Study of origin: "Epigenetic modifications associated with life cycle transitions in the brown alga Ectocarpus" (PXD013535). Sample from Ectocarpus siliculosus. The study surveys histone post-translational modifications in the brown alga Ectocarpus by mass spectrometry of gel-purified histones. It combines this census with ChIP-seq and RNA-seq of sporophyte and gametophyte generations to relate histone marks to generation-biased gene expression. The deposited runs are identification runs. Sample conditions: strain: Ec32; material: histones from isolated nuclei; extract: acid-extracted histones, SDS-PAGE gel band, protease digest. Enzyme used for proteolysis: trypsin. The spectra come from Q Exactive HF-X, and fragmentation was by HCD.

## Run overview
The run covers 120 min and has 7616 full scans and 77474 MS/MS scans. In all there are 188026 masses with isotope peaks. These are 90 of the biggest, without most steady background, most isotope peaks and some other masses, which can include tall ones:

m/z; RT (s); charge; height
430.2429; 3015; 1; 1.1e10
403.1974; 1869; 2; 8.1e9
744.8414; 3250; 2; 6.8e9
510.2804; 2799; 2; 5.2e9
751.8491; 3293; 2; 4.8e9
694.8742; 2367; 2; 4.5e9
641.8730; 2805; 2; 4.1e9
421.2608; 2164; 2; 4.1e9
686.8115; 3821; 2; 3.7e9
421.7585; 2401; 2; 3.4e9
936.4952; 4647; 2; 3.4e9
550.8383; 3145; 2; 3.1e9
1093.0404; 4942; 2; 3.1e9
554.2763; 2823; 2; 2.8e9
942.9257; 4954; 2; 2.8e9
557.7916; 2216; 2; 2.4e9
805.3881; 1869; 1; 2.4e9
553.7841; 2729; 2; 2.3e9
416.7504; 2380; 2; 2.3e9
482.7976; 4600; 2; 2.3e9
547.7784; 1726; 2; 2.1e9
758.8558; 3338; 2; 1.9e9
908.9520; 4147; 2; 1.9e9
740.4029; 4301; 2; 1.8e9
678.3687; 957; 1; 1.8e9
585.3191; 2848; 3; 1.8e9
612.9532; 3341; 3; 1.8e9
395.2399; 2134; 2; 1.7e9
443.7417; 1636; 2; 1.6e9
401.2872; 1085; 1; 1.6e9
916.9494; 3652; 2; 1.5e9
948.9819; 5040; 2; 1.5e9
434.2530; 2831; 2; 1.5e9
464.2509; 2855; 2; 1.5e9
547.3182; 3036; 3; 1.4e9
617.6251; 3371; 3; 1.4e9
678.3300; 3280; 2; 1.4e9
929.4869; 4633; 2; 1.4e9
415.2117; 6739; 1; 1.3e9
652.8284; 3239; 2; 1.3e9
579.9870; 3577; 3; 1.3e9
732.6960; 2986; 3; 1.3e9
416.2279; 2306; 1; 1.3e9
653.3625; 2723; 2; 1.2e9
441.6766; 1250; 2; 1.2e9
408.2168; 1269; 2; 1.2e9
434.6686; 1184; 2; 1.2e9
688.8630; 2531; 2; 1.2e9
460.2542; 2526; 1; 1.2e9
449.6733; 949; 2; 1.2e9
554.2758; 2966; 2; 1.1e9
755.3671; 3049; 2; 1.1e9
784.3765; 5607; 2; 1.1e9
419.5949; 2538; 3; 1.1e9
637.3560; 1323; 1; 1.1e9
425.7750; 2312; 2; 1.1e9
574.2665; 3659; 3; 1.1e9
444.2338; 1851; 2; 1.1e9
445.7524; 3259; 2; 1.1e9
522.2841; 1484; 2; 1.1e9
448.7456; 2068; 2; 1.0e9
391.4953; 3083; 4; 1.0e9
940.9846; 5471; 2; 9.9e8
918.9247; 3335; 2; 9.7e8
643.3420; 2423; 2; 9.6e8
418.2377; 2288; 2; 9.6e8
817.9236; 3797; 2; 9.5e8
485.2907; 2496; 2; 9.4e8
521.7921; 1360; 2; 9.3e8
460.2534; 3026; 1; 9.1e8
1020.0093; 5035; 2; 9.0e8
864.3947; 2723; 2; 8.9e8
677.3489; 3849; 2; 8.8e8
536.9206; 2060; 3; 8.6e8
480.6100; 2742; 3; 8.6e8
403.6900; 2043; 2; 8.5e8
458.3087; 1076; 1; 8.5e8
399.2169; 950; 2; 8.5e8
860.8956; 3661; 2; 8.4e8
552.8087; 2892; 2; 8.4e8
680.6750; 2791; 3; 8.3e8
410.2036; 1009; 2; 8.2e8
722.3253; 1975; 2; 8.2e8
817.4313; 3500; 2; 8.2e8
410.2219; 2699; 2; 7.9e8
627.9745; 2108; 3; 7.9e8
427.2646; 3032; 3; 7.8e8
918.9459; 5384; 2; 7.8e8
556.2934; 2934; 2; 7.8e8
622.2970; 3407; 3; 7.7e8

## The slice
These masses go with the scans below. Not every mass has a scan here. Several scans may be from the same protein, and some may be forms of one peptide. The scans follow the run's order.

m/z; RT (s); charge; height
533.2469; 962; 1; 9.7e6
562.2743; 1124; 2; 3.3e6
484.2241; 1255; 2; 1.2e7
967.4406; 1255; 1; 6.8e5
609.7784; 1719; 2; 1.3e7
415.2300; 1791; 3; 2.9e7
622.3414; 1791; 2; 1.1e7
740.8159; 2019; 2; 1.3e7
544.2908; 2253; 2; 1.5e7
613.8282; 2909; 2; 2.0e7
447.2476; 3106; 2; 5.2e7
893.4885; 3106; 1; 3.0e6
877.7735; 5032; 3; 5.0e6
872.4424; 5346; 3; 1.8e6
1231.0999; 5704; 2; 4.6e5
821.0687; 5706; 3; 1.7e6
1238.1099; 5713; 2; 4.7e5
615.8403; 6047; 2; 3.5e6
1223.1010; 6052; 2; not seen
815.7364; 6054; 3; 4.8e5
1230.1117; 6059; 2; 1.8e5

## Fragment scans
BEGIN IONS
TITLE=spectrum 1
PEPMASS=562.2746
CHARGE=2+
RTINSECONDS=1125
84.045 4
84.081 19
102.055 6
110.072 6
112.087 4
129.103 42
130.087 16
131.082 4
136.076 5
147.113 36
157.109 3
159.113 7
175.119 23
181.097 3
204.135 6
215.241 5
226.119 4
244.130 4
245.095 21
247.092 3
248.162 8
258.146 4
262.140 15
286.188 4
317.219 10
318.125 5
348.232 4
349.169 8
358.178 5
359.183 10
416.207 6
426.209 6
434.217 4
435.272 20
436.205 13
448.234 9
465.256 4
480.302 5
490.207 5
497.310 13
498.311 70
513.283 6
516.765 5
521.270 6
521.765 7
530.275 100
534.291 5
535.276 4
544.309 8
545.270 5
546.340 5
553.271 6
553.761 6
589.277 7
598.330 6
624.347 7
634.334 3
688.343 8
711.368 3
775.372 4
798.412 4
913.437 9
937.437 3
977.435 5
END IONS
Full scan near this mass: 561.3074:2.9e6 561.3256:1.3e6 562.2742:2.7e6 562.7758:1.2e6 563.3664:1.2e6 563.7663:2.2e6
Match: RM[Oxidation]ADVVSSDK
Posterior probability: 99%
Fragment assignments:
mz,ion
84.081,K-NH3 immonium
112.087,R-NH3 immonium
129.103,y1-H2O
130.087,y1-NH3
147.113,y1
244.130,y2-H2O
262.140,y2
349.169,y3
426.209,b4-CH4SO
436.205,y4
490.207,b4
530.275,p-CH4SO++
535.276,y5
553.271,p-H2O++
553.761,p-NH3++
589.277,b5
624.347,b6-CH4SO
634.334,y6
688.343,b6
775.372,b7
798.412,b8-CH4SO
913.437,b9-CH4SO
977.435,b9

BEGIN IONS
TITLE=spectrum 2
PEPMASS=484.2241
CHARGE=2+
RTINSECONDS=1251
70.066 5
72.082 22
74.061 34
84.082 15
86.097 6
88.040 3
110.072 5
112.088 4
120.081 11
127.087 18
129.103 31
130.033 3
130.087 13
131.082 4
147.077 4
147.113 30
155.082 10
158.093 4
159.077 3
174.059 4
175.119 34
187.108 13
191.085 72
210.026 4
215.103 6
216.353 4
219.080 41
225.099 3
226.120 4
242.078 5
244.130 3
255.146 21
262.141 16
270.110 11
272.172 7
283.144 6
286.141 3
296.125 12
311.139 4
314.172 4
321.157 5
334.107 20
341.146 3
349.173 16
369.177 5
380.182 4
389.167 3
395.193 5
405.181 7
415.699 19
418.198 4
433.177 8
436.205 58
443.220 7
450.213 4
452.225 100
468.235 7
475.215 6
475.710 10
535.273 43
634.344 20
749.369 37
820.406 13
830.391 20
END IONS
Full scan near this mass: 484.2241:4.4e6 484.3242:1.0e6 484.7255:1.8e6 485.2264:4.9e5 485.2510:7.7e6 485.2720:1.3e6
Relative to scan 1, the neutral mass is about 156.10 Da lighter. The peaks in common include that scan's y1, y2, y3, y4, y5 and y6. Shifted by that mass: that scan's b4 to 334.107 (b3 here), b5 to 433.177 (b4 here).
Match: M[Oxidation]ADVVSSDK
Posterior probability: 99%
Fragment assignments:
mz,ion
72.082,V immonium
84.082,K-NH3 immonium
88.040,D immonium
129.103,y1-H2O
130.087,y1-NH3
147.113,y1
155.082,b2-CH4SO
187.108,VS internal
191.085,a2
215.103,DV internal
219.080,b2
244.130,y2-H2O
262.141,y2
270.110,b3-CH4SO
286.141,ADV internal
314.172,DVV internal
334.107,b3
349.173,y3
369.177,b4-CH4SO
389.167,VSSD internal
405.181,a4
418.198,y4-H2O
433.177,b4
436.205,y4
452.225,p-CH4SO++
475.215,p-H2O++
475.710,p-NH3++
535.273,y5
634.344,y6
749.369,y7
820.406,y8

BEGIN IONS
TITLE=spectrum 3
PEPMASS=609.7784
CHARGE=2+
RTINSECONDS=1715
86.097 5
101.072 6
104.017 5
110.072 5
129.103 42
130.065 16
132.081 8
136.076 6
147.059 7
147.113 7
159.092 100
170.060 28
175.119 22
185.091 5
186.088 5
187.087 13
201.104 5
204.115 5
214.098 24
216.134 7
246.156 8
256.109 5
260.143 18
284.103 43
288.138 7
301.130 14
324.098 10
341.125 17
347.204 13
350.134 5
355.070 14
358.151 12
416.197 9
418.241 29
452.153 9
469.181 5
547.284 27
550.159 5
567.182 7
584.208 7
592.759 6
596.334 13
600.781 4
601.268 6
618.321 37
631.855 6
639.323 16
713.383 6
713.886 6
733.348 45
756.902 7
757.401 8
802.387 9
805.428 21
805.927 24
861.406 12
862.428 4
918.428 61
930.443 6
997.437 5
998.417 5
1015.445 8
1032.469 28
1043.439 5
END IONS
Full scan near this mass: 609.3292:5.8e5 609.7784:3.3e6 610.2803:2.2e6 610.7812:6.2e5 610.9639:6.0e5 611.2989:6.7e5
Match: WNGQDAEATAR
Posterior probability: 99%
Fragment assignments:
mz,ion
101.072,Q immonium
159.092,W immonium
175.119,y1
186.088,GQ internal
246.156,y2
284.103,b2-NH3
301.130,b2
341.125,b3-NH3
347.204,y3
358.151,b3
418.241,y4
469.181,b4-NH3
547.284,y5
584.208,b5-NH3
601.268,p-NH3++
618.321,y6
733.348,y7
861.406,y8
918.428,y9
1015.445,y10-NH3
1032.469,y10

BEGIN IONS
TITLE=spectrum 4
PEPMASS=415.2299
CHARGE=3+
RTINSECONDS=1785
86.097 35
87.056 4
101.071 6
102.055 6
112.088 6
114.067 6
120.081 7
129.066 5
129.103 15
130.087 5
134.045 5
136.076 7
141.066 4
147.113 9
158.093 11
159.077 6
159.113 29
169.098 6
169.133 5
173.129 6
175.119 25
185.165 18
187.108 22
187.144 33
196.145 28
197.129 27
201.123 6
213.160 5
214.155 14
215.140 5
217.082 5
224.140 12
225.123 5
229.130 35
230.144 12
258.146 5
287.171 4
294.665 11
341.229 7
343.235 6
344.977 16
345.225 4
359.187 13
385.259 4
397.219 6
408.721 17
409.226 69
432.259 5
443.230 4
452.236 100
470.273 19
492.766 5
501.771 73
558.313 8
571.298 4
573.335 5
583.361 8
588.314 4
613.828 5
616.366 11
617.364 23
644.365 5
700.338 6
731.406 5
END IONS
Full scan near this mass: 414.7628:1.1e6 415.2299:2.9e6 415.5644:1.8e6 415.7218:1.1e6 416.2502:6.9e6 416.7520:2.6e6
Match: QLVSVEEAGRR
Posterior probability: 99%
Fragment assignments:
mz,ion
86.097,L/I immonium
101.071,a1
102.055,E immonium
112.088,R-NH3 immonium
129.066,AG internal
158.093,y1-NH3
159.113,VS-CO internal
169.098,VS-H2O internal
175.119,y1
185.165,LV-CO internal
187.108,VS internal
213.160,LV internal
214.155,a2
224.140,b2-H2O
225.123,b2-NH3
230.144,y4++
294.665,y5++
359.187,y6++
408.721,y7++
409.226,p-H2O+++
443.230,y8-H2O++
452.236,y8++
492.766,y9-H2O++
501.771,y9++
558.313,y10++
571.298,y5-NH3
700.338,y6-NH3

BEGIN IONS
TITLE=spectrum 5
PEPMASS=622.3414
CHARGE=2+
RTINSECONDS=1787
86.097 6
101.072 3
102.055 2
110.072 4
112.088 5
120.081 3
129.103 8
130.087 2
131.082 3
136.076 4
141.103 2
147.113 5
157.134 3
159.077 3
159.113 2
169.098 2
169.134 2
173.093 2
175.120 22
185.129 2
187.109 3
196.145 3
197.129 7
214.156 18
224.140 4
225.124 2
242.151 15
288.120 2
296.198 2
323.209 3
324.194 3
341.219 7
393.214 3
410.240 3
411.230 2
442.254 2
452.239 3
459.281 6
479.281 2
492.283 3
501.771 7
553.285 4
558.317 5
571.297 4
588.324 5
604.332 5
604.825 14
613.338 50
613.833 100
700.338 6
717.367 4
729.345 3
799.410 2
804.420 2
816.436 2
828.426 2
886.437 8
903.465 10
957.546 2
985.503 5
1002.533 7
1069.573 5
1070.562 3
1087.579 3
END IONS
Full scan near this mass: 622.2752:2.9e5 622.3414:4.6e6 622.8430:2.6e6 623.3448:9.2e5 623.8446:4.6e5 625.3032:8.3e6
Same neutral mass as scan 4, in a different charge state and at about the same time. Recurring here: that scan's y1, y8++, y9++ and y10++.
Match: QLVSVEEAGRR
Posterior probability: 99%
Fragment assignments:
mz,ion
86.097,L/I immonium
101.072,a1
102.055,E immonium
112.088,R-NH3 immonium
159.113,VS-CO internal
169.098,VS-H2O internal
175.120,y1
187.109,VS internal
214.156,a2
224.140,b2-H2O
225.124,b2-NH3
242.151,b2
323.209,b3-H2O
324.194,b3-NH3
341.219,b3
410.240,b4-H2O
411.230,b4-NH3
442.254,y4-NH3
452.239,y8++
459.281,y4
501.771,y9++
558.317,y10++
571.297,y5-NH3
588.324,y5
613.338,p-H2O++
613.833,p-NH3++
700.338,y6-NH3
717.367,y6
799.410,y7-NH3
816.436,y7
886.437,y8-NH3
903.465,y8
985.503,y9-NH3
1002.533,y9
1069.573,b10

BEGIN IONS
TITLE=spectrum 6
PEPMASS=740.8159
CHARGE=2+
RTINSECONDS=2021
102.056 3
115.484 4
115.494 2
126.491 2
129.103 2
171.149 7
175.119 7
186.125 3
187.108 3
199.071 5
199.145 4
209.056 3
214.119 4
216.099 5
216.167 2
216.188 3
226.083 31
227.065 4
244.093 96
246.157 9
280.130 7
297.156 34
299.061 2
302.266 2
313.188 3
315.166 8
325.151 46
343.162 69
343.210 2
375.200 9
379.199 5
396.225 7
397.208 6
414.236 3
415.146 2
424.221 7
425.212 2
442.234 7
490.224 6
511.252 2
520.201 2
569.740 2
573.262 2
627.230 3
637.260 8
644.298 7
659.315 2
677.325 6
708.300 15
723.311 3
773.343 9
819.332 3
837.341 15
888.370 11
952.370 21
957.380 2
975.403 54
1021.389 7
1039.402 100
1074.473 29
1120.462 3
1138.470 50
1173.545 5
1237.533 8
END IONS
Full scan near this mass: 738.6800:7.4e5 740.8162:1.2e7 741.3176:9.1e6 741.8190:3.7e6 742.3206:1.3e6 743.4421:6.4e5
Match: ENVVSDEAM[Oxidation]DEAR
Posterior probability: 99%
Fragment assignments:
mz,ion
102.056,a1
171.149,VV-CO internal
175.119,y1
186.125,NV-CO internal
187.108,VS internal
199.145,VV internal
214.119,NV internal
216.099,a2
226.083,b2-H2O
227.065,b2-NH3
244.093,b2
246.157,y2
313.188,NVV internal
315.166,a3
325.151,b3-H2O
343.162,b3
375.200,y3
414.236,a4
424.221,b4-H2O
442.234,b4
490.224,y4
511.252,b5-H2O
520.201,y9++
569.740,y10++
573.262,y5-CH4SO
637.260,y5
644.298,y6-CH4SO
708.300,y6
773.343,y7-CH4SO
819.332,y7-H2O
837.341,y7
888.370,y8-CH4SO
952.370,y8
975.403,y9-CH4SO
1021.389,y9-H2O
1039.402,y9
1074.473,y10-CH4SO
1120.462,y10-H2O
1138.470,y10
1173.545,y11-CH4SO
1237.533,y11

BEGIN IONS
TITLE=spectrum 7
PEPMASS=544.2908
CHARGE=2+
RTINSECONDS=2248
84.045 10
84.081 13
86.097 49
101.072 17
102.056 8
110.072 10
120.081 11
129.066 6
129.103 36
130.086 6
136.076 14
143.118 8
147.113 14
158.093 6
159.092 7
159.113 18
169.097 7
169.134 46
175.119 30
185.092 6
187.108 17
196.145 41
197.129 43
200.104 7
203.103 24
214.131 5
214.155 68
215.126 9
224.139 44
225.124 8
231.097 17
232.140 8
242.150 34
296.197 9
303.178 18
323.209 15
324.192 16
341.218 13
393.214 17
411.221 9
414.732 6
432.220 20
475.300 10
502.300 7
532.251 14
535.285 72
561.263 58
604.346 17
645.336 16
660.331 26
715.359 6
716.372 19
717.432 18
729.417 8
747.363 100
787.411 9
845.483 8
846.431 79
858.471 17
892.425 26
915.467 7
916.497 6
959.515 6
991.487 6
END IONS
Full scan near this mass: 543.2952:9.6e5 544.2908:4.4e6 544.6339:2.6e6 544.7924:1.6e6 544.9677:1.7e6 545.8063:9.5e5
Compared with scan 5, this peptide measures about 156.10 Da lighter. Recurring here: that scan's b2, b3 and y1. Moved by the same mass: that scan's y4 to 303.178 (y3 here), y5 to 432.220 (y4 here), y6 to 561.263 (y5 here), y7 to 660.331 (y6 here), y8 to 747.363 (y7 here).
Match: QLVSVEEAGR
Posterior probability: 99%
Fragment assignments:
mz,ion
84.045,E-H2O immonium
86.097,L/I immonium
101.072,a1
102.056,E immonium
129.066,AG internal
158.093,y1-NH3
159.113,VS-CO internal
169.097,VS-H2O internal
175.119,y1
187.108,VS internal
214.131,y2-H2O
214.155,a2
224.139,b2-H2O
225.124,b2-NH3
232.140,y2
242.150,b2
303.178,y3
323.209,b3-H2O
324.192,b3-NH3
341.218,b3
411.221,b4-NH3
432.220,y4
535.285,p-H2O++
561.263,y5
660.331,y6
747.363,y7
846.431,y8
959.515,y9

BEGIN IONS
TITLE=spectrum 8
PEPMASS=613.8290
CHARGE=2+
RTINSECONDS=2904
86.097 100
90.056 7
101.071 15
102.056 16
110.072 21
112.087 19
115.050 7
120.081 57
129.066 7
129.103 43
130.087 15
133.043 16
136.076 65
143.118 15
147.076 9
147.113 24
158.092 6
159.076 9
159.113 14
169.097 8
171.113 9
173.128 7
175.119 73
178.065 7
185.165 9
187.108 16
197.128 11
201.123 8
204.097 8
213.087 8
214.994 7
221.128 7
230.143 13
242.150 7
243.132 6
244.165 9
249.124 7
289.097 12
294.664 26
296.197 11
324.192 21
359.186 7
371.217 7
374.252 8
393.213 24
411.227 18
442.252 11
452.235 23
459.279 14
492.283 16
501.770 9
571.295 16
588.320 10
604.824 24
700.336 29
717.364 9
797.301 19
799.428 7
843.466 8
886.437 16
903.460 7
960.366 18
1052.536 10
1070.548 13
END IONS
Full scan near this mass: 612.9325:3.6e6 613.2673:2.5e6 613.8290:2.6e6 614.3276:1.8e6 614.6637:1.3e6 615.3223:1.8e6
Relative to scan 4, this peptide measures about 17.02 Da lighter. Shared peaks include scan 4's y1, y5++, y6++, y8++ and y9++.
Match: [Gln->pyro-Glu]-QLVSVEEAGRR
Posterior probability: 99%
Fragment assignments:
mz,ion
86.097,L/I immonium
101.071,Q immonium
102.056,E immonium
112.087,R-NH3 immonium
129.066,AG internal
158.092,y1-NH3
159.113,VS-CO internal
169.097,VS-H2O internal
175.119,y1
187.108,VS internal
197.128,a2
294.664,y5++
296.197,a3
324.192,b3
359.186,y6++
371.217,y3-NH3
393.213,b4-H2O
411.227,b4
442.252,y4-NH3
452.235,y8++
459.279,y4
492.283,b5-H2O
501.770,y9++
571.295,y5-NH3
588.320,y5
604.824,p-H2O++
700.336,y6-NH3
717.364,y6
886.437,y8-NH3
903.460,y8
1052.536,b10

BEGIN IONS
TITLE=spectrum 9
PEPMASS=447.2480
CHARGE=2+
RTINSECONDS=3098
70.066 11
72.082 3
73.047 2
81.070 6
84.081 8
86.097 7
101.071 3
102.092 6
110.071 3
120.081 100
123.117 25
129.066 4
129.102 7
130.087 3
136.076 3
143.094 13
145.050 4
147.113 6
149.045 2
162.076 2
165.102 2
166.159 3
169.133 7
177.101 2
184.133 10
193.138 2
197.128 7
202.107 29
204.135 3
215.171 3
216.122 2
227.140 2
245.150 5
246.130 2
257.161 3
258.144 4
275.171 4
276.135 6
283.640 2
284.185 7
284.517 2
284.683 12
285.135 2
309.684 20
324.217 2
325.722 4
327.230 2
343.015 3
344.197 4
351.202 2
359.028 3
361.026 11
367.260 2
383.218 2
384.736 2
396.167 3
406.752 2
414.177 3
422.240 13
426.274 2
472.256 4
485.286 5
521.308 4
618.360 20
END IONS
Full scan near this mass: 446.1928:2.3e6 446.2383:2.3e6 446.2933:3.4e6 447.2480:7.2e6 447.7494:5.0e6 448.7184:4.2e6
Match: AGFPVFQK
Posterior probability: 99%
Fragment assignments:
mz,ion
70.066,P immonium
72.082,V immonium
84.081,K-NH3 immonium
101.071,a2
120.081,F immonium
129.066,b2
129.102,y1-H2O
130.087,y1-NH3
147.113,y1
169.133,PV-CO internal
197.128,PV internal
257.161,y2-H2O
258.144,y2-NH3
275.171,y2
276.135,b3
309.684,y5++
344.197,FPV internal
383.218,y6++
422.240,y3
472.256,b5
521.308,y4
618.360,y5

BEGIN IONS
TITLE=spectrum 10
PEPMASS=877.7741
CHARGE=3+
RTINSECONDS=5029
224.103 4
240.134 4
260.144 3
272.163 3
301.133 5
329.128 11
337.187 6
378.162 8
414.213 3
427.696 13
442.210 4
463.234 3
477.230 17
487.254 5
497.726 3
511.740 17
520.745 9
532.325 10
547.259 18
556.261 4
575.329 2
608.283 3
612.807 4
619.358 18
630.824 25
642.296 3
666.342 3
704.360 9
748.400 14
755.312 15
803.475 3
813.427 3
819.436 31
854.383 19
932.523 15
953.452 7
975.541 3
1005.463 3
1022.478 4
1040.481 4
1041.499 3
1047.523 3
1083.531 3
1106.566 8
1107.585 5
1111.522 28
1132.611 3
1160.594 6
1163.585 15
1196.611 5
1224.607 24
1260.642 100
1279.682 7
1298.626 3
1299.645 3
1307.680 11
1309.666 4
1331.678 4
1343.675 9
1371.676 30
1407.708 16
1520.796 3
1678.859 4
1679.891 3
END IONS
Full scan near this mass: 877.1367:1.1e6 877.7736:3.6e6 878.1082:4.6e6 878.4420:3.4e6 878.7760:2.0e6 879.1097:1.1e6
Match: RYSSGGM[Oxidation]VVSALFPGC[Propionamide]IAESPLFR
Posterior probability: 90%
Fragment assignments:
mz,ion
272.163,SAL internal
329.128,PGC[Propionamide] internal
378.162,b7++
427.696,b8++
442.210,PGC[Propionamide]I internal
477.230,b9++
511.740,b10-H2O++
520.745,b10++
532.325,y4
547.259,b11-H2O++
556.261,b11++
608.283,b6
612.807,b12++
619.358,y5
630.824,y11++
642.296,PGC[Propionamide]IAE internal
704.360,y12++
748.400,y6
755.312,b7
819.436,y7
854.383,b8
932.523,y8
953.452,b9
1022.478,b10-H2O
1040.481,b10
1041.499,b20-H2O++
1047.523,b11-CH4SO
1083.531,a11
1106.566,y9
1111.522,b11
1163.585,y10
1196.611,a12
1224.607,b12
1260.642,y11
1307.680,b13-CH4SO
1343.675,a13
1371.676,b13
1407.708,y12
1520.796,y13
1678.859,y15

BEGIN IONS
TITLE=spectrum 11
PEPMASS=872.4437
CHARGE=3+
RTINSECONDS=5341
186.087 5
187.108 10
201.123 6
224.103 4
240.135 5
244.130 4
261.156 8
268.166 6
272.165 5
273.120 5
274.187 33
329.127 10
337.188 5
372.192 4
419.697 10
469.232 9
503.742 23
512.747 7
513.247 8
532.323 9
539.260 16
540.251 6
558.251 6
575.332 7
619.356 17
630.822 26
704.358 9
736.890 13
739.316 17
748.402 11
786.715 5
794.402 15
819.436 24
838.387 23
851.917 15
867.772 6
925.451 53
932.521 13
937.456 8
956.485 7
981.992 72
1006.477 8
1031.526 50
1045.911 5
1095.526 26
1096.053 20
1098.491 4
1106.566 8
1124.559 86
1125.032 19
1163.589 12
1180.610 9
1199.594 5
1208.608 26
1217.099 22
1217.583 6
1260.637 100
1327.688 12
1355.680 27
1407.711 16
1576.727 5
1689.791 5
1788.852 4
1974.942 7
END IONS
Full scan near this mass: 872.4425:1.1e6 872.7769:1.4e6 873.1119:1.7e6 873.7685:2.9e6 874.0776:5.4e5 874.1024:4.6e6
Against scan 10, the neutral mass is about 15.99 Da lighter. Shared peaks include that scan's y7, y8, y9, y10, y11, y11++, y12 and y12++. Moved by the same mass, divided by the ion's charge: scan 10's b7 to 739.316, b8 to 838.387, b8++ to 419.697, b9 to 937.456, b9++ to 469.232.
Match: RYSSGGMVVSALFPGC[Propionamide]IAESPLFR
Posterior probability: 90%
Fragment assignments:
mz,ion
187.108,VS internal
329.127,PGC[Propionamide] internal
419.697,b8++
469.232,b9++
503.742,b10-H2O++
512.747,b10++
513.247,PGC[Propionamide]IA internal
532.323,y4
539.260,b11-H2O++
619.356,y5
630.822,y11++
704.358,y12++
739.316,b7
748.402,y6
819.436,y7
838.387,b8
925.451,b18-H2O++
932.521,y8
937.456,b9
1006.477,b10-H2O
1095.526,b11
1096.053,y21-H2O++
1106.566,y9
1163.589,y10
1180.610,a12
1208.608,b12
1260.637,y11
1327.688,a13
1355.680,b13
1407.711,y12

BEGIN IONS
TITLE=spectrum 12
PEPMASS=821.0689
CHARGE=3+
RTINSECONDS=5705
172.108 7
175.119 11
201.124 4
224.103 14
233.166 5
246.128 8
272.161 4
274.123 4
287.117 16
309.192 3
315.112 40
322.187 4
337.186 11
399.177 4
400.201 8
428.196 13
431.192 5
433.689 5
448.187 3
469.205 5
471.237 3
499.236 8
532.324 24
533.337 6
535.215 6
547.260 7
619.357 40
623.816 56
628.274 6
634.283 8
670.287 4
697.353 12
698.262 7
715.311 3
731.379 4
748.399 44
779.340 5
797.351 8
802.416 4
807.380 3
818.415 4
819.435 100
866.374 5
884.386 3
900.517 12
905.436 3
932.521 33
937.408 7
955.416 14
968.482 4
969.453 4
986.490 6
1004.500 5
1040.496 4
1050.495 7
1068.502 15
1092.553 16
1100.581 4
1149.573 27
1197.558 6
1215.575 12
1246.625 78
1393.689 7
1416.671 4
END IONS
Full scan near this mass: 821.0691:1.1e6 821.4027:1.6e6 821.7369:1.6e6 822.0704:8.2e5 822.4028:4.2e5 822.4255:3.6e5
Against scan 10, this peptide measures about 170.12 Da lighter. Recurring here: scan 10's y4, y5, y6, y7 and y8.
Match: YSSGGM[Oxidation]VVSALFPGC[Carbamidomethyl]IAESPLFR
Posterior probability: 99%
Fragment assignments:
mz,ion
175.119,y1
246.128,C[Carbamidomethyl]I-CO internal
272.161,SAL internal
274.123,C[Carbamidomethyl]I internal
315.112,PGC[Carbamidomethyl] internal
322.187,y2
428.196,PGC[Carbamidomethyl]I internal
499.236,PGC[Carbamidomethyl]IA internal
532.324,y4
535.215,b6-CH4SO
619.357,y5
623.816,y11++
628.274,PGC[Carbamidomethyl]IAE internal
634.283,b7-CH4SO
697.353,y12++
731.379,y6-NH3
748.399,y6
779.340,b8-H2O
797.351,b8
802.416,y7-NH3
819.435,y7
866.374,b9-H2O
884.386,b9
932.521,y8
937.408,b10-H2O
955.416,b10
1004.500,b11-CH4SO
1050.495,b11-H2O
1068.502,b11
1092.553,y9
1149.573,y10
1197.558,b12-H2O
1215.575,b12
1246.625,y11
1393.689,y12

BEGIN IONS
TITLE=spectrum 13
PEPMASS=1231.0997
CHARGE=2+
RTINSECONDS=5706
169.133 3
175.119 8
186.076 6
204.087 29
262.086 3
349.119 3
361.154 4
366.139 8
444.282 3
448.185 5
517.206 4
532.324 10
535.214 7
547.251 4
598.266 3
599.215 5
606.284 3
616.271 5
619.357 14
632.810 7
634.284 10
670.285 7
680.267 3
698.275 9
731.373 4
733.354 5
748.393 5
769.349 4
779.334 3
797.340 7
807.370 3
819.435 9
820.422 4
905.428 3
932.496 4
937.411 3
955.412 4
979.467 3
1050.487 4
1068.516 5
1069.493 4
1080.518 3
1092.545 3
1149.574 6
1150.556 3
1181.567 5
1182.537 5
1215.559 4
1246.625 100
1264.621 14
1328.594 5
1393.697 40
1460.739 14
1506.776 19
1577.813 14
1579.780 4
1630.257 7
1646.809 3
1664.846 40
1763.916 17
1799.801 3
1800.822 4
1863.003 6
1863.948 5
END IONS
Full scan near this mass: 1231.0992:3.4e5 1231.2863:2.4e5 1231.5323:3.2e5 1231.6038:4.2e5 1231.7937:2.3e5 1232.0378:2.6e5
Same neutral mass as scan 12, at another charge and at about the same time. Recurring here: scan 12's y4, y5, y6, y7, y9, y10, y11 and y12.
Match: YSSGGM[Oxidation]VVSALFPGC[Carbamidomethyl]IAESPLFR
Posterior probability: 99%
Fragment assignments:
mz,ion
175.119,y1
262.086,GGM[Oxidation] internal
349.119,SGGM[Oxidation] internal
361.154,GGM[Oxidation]V internal
532.324,y4
535.214,b6-CH4SO
599.215,b6
619.357,y5
634.284,b7-CH4SO
670.285,a7
680.267,b7-H2O
698.275,b7
731.373,y6-NH3
733.354,b8-CH4SO
748.393,y6
769.349,a8
779.334,b8-H2O
797.340,b8
819.435,y7
937.411,b10-H2O
955.412,b10
1050.487,b11-H2O
1068.516,b11
1092.545,y9
1149.574,y10
1215.559,b12
1246.625,y11
1393.697,y12
1506.776,y13
1577.813,y14
1646.809,y15-H2O
1664.846,y15
1763.916,y16
1863.003,y17

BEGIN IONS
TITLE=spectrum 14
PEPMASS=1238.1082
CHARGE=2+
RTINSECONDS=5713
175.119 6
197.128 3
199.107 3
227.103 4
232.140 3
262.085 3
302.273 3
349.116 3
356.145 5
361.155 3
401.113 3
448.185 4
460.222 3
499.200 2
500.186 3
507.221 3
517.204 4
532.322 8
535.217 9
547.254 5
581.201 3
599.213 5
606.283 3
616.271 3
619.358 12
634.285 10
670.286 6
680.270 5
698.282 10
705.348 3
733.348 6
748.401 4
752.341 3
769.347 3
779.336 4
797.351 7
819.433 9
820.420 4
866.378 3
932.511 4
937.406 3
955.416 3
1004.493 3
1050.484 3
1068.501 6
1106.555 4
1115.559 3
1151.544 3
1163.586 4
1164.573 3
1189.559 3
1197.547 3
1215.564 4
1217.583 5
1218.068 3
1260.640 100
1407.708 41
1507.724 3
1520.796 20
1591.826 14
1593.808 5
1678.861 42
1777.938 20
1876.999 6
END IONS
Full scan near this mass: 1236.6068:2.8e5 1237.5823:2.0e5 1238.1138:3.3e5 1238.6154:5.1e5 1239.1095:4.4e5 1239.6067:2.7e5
Compared with scan 12, the neutral mass is about 14.02 Da heavier. Recurring here: scan 12's b11, b12, y1, y4, y5, y6, y7 and y8. Moved by the same mass: scan 12's y9 to 1106.555, y10 to 1163.586, y11 to 1260.640, y12 to 1407.708.
Match: YSSGGM[Oxidation]VVSALFPGC[Propionamide]IAESPLFR
Posterior probability: 90%
Fragment assignments:
mz,ion
175.119,y1
262.085,GGM[Oxidation] internal
349.116,SGGM[Oxidation] internal
361.155,GGM[Oxidation]V internal
532.322,y4
535.217,b6-CH4SO
581.201,b6-H2O
599.213,b6
619.358,y5
634.285,b7-CH4SO
670.286,a7
680.270,b7-H2O
698.282,b7
733.348,b8-CH4SO
748.401,y6
779.336,b8-H2O
797.351,b8
819.433,y7
866.378,b9-H2O
932.511,y8
937.406,b10-H2O
955.416,b10
1050.484,b11-H2O
1068.501,b11
1106.555,y9
1163.586,y10
1197.547,b12-H2O
1215.564,b12
1260.640,y11
1407.708,y12
1520.796,y13
1591.826,y14
1678.861,y15
1777.938,y16
1876.999,y17

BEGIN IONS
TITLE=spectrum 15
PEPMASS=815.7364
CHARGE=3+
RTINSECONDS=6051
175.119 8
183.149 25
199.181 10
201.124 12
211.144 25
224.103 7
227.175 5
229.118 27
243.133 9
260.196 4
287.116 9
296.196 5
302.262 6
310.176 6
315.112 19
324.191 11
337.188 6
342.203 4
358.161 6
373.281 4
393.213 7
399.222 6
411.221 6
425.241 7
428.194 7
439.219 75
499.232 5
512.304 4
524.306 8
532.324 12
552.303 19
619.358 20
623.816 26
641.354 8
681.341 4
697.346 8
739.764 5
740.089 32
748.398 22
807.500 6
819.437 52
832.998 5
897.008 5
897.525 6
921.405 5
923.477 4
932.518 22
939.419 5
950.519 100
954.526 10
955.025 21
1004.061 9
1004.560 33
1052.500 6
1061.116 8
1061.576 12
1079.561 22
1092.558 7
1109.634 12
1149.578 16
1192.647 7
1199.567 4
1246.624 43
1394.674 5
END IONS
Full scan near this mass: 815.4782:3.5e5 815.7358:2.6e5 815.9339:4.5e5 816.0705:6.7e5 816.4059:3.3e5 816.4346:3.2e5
Relative to scan 13, the neutral mass is about 16.00 Da lighter. Recurring here: that scan's y1, y4, y5, y6, y7, y9, y10 and y11. Moved by the same mass: that scan's b10 to 939.419, b11 to 1052.500, b12 to 1199.567.
Match: YSSGGMVVSALFPGC[Carbamidomethyl]IAESPLFR
Posterior probability: 99%
Fragment assignments:
mz,ion
175.119,y1
310.176,y5++
315.112,PGC[Carbamidomethyl] internal
428.194,PGC[Carbamidomethyl]I internal
499.232,PGC[Carbamidomethyl]IA internal
532.324,y4
619.358,y5
623.816,y11++
697.346,y12++
748.398,y6
819.437,y7
921.405,b10-H2O
923.477,y17-NH3++
932.518,y8
939.419,b10
1052.500,b11
1092.558,y9
1149.578,y10
1199.567,b12
1246.624,y11

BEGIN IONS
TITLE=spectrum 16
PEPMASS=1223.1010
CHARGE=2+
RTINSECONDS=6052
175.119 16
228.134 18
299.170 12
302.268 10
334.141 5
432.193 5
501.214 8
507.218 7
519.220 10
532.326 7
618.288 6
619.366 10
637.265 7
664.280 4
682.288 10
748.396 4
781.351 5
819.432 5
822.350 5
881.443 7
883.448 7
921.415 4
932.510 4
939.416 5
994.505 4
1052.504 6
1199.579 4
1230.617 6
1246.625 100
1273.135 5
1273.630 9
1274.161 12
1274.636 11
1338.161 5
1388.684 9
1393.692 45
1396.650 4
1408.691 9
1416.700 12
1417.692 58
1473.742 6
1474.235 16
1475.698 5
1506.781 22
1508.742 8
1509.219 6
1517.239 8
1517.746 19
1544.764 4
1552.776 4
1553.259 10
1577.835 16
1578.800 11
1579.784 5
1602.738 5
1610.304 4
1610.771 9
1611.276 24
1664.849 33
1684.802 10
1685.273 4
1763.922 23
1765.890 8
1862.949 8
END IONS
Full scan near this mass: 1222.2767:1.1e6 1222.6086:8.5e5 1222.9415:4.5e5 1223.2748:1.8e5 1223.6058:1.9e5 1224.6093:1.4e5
The same neutral mass as scan 15, in a different charge state and at about the same time. Recurring here: that scan's b12, y1, y4, y5, y6, y7, y8 and y11.
Match: YSSGGMVVSALFPGC[Carbamidomethyl]IAESPLFR
Posterior probability: 99%
Fragment assignments:
mz,ion
175.119,y1
532.326,y4
619.366,y5
664.280,b7-H2O
682.288,b7
748.396,y6
781.351,b8
819.432,y7
921.415,b10-H2O
932.510,y8
939.416,b10
1052.504,b11
1199.579,b12
1246.625,y11
1393.692,y12
1506.781,y13
1577.835,y14
1664.849,y15
1763.922,y16
1862.949,y17

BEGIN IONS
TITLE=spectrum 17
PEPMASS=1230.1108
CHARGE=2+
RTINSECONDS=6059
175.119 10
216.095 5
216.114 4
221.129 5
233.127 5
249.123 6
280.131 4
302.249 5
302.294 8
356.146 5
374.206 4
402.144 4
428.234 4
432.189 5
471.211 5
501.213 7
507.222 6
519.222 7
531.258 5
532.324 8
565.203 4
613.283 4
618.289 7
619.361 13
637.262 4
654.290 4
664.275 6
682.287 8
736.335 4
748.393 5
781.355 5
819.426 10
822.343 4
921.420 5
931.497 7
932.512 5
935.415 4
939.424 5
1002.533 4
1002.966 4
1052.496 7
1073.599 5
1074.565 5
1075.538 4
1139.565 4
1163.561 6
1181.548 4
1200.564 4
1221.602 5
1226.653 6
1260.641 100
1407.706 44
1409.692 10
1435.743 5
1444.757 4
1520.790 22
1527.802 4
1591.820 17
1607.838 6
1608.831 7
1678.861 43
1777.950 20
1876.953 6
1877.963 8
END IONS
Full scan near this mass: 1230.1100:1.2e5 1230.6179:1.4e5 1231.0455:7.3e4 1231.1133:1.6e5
Against scan 16, this peptide measures about 14.02 Da heavier. Recurring here: scan 16's b8, b10, b11, y1, y4, y5, y6 and y8. Moved by the same mass: scan 16's y11 to 1260.641, y12 to 1407.706, y13 to 1520.790, y15 to 1678.861.
Match: YSSGGMVVSALFPGC[Propionamide]IAESPLFR
Posterior probability: 70%
Other candidates: something else, probability 30%
Fragment assignments:
mz,ion
175.119,y1
532.324,y4
565.203,b6-H2O
619.361,y5
654.290,a7
664.275,b7-H2O
682.287,b7
748.393,y6
781.355,b8
921.420,b10-H2O
932.512,y8
939.424,b10
1052.496,b11
1139.565,y22-H2O++
1221.602,p-NH3++
1260.641,y11
1407.706,y12
1520.790,y13
1591.820,y14
1678.861,y15

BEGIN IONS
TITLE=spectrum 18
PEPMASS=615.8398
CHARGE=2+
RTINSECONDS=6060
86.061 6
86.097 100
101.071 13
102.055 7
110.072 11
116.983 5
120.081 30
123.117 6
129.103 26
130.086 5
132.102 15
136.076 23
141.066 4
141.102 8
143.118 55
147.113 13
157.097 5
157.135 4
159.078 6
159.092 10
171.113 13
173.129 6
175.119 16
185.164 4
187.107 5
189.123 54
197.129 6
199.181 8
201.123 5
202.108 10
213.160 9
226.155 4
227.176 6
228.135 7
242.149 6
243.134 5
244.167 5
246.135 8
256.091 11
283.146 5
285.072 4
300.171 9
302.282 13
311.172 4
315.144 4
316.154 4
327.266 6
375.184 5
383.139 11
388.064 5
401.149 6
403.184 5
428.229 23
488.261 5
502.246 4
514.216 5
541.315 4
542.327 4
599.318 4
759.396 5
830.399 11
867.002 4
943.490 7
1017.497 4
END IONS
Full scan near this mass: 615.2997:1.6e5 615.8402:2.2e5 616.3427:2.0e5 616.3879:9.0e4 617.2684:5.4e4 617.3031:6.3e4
Match: LWQISSDLVGI
Posterior probability: 99%
Fragment assignments:
mz,ion
86.097,L/I immonium
101.071,Q immonium
132.102,y1
159.092,W immonium
171.113,y2-H2O
189.123,y2
300.171,b2
403.184,ISSD internal
428.229,b3
541.315,b4
830.399,b7
943.490,b8

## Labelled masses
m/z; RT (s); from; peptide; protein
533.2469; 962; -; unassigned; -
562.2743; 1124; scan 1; RM[Oxidation]ADVVSSDK; POR
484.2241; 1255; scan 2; M[Oxidation]ADVVSSDK; POR
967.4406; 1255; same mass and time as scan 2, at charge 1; M[Oxidation]ADVVSSDK; POR
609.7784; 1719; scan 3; WNGQDAEATAR; POR
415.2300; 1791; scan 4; QLVSVEEAGRR; POR
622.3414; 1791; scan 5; QLVSVEEAGRR; POR
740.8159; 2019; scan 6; ENVVSDEAM[Oxidation]DEAR; POR
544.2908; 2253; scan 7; QLVSVEEAGR; POR
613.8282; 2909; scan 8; [Gln->pyro-Glu]-QLVSVEEAGRR; POR
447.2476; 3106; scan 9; AGFPVFQK; POR
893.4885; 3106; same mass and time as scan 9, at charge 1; AGFPVFQK; POR
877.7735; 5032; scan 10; RYSSGGM[Oxidation]VVSALFPGC[Propionamide]IAESPLFR; POR
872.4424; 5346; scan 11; RYSSGGMVVSALFPGC[Propionamide]IAESPLFR; POR
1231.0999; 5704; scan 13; YSSGGM[Oxidation]VVSALFPGC[Carbamidomethyl]IAESPLFR; POR
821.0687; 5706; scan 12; YSSGGM[Oxidation]VVSALFPGC[Carbamidomethyl]IAESPLFR; POR
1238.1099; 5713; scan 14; YSSGGM[Oxidation]VVSALFPGC[Propionamide]IAESPLFR; POR
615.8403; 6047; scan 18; LWQISSDLVGI; POR
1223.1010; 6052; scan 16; YSSGGMVVSALFPGC[Carbamidomethyl]IAESPLFR; POR
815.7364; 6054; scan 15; YSSGGMVVSALFPGC[Carbamidomethyl]IAESPLFR; POR
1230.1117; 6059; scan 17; YSSGGMVVSALFPGC[Propionamide]IAESPLFR (uncertain); POR, if the peptide is right

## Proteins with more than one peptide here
- Scans 1, 2, 3, 4, 5, 6, 7, 8, 9, 10, 11, 12, 13, 14, 15, 16 and 18: 10 peptides of protochlorophyllide reductase (POR, D8LBZ8). These scans cover residues 283-306, 314-321, 326-345, 355-378 and 382-392 of its 392 residues. Scan 17 may belong here too.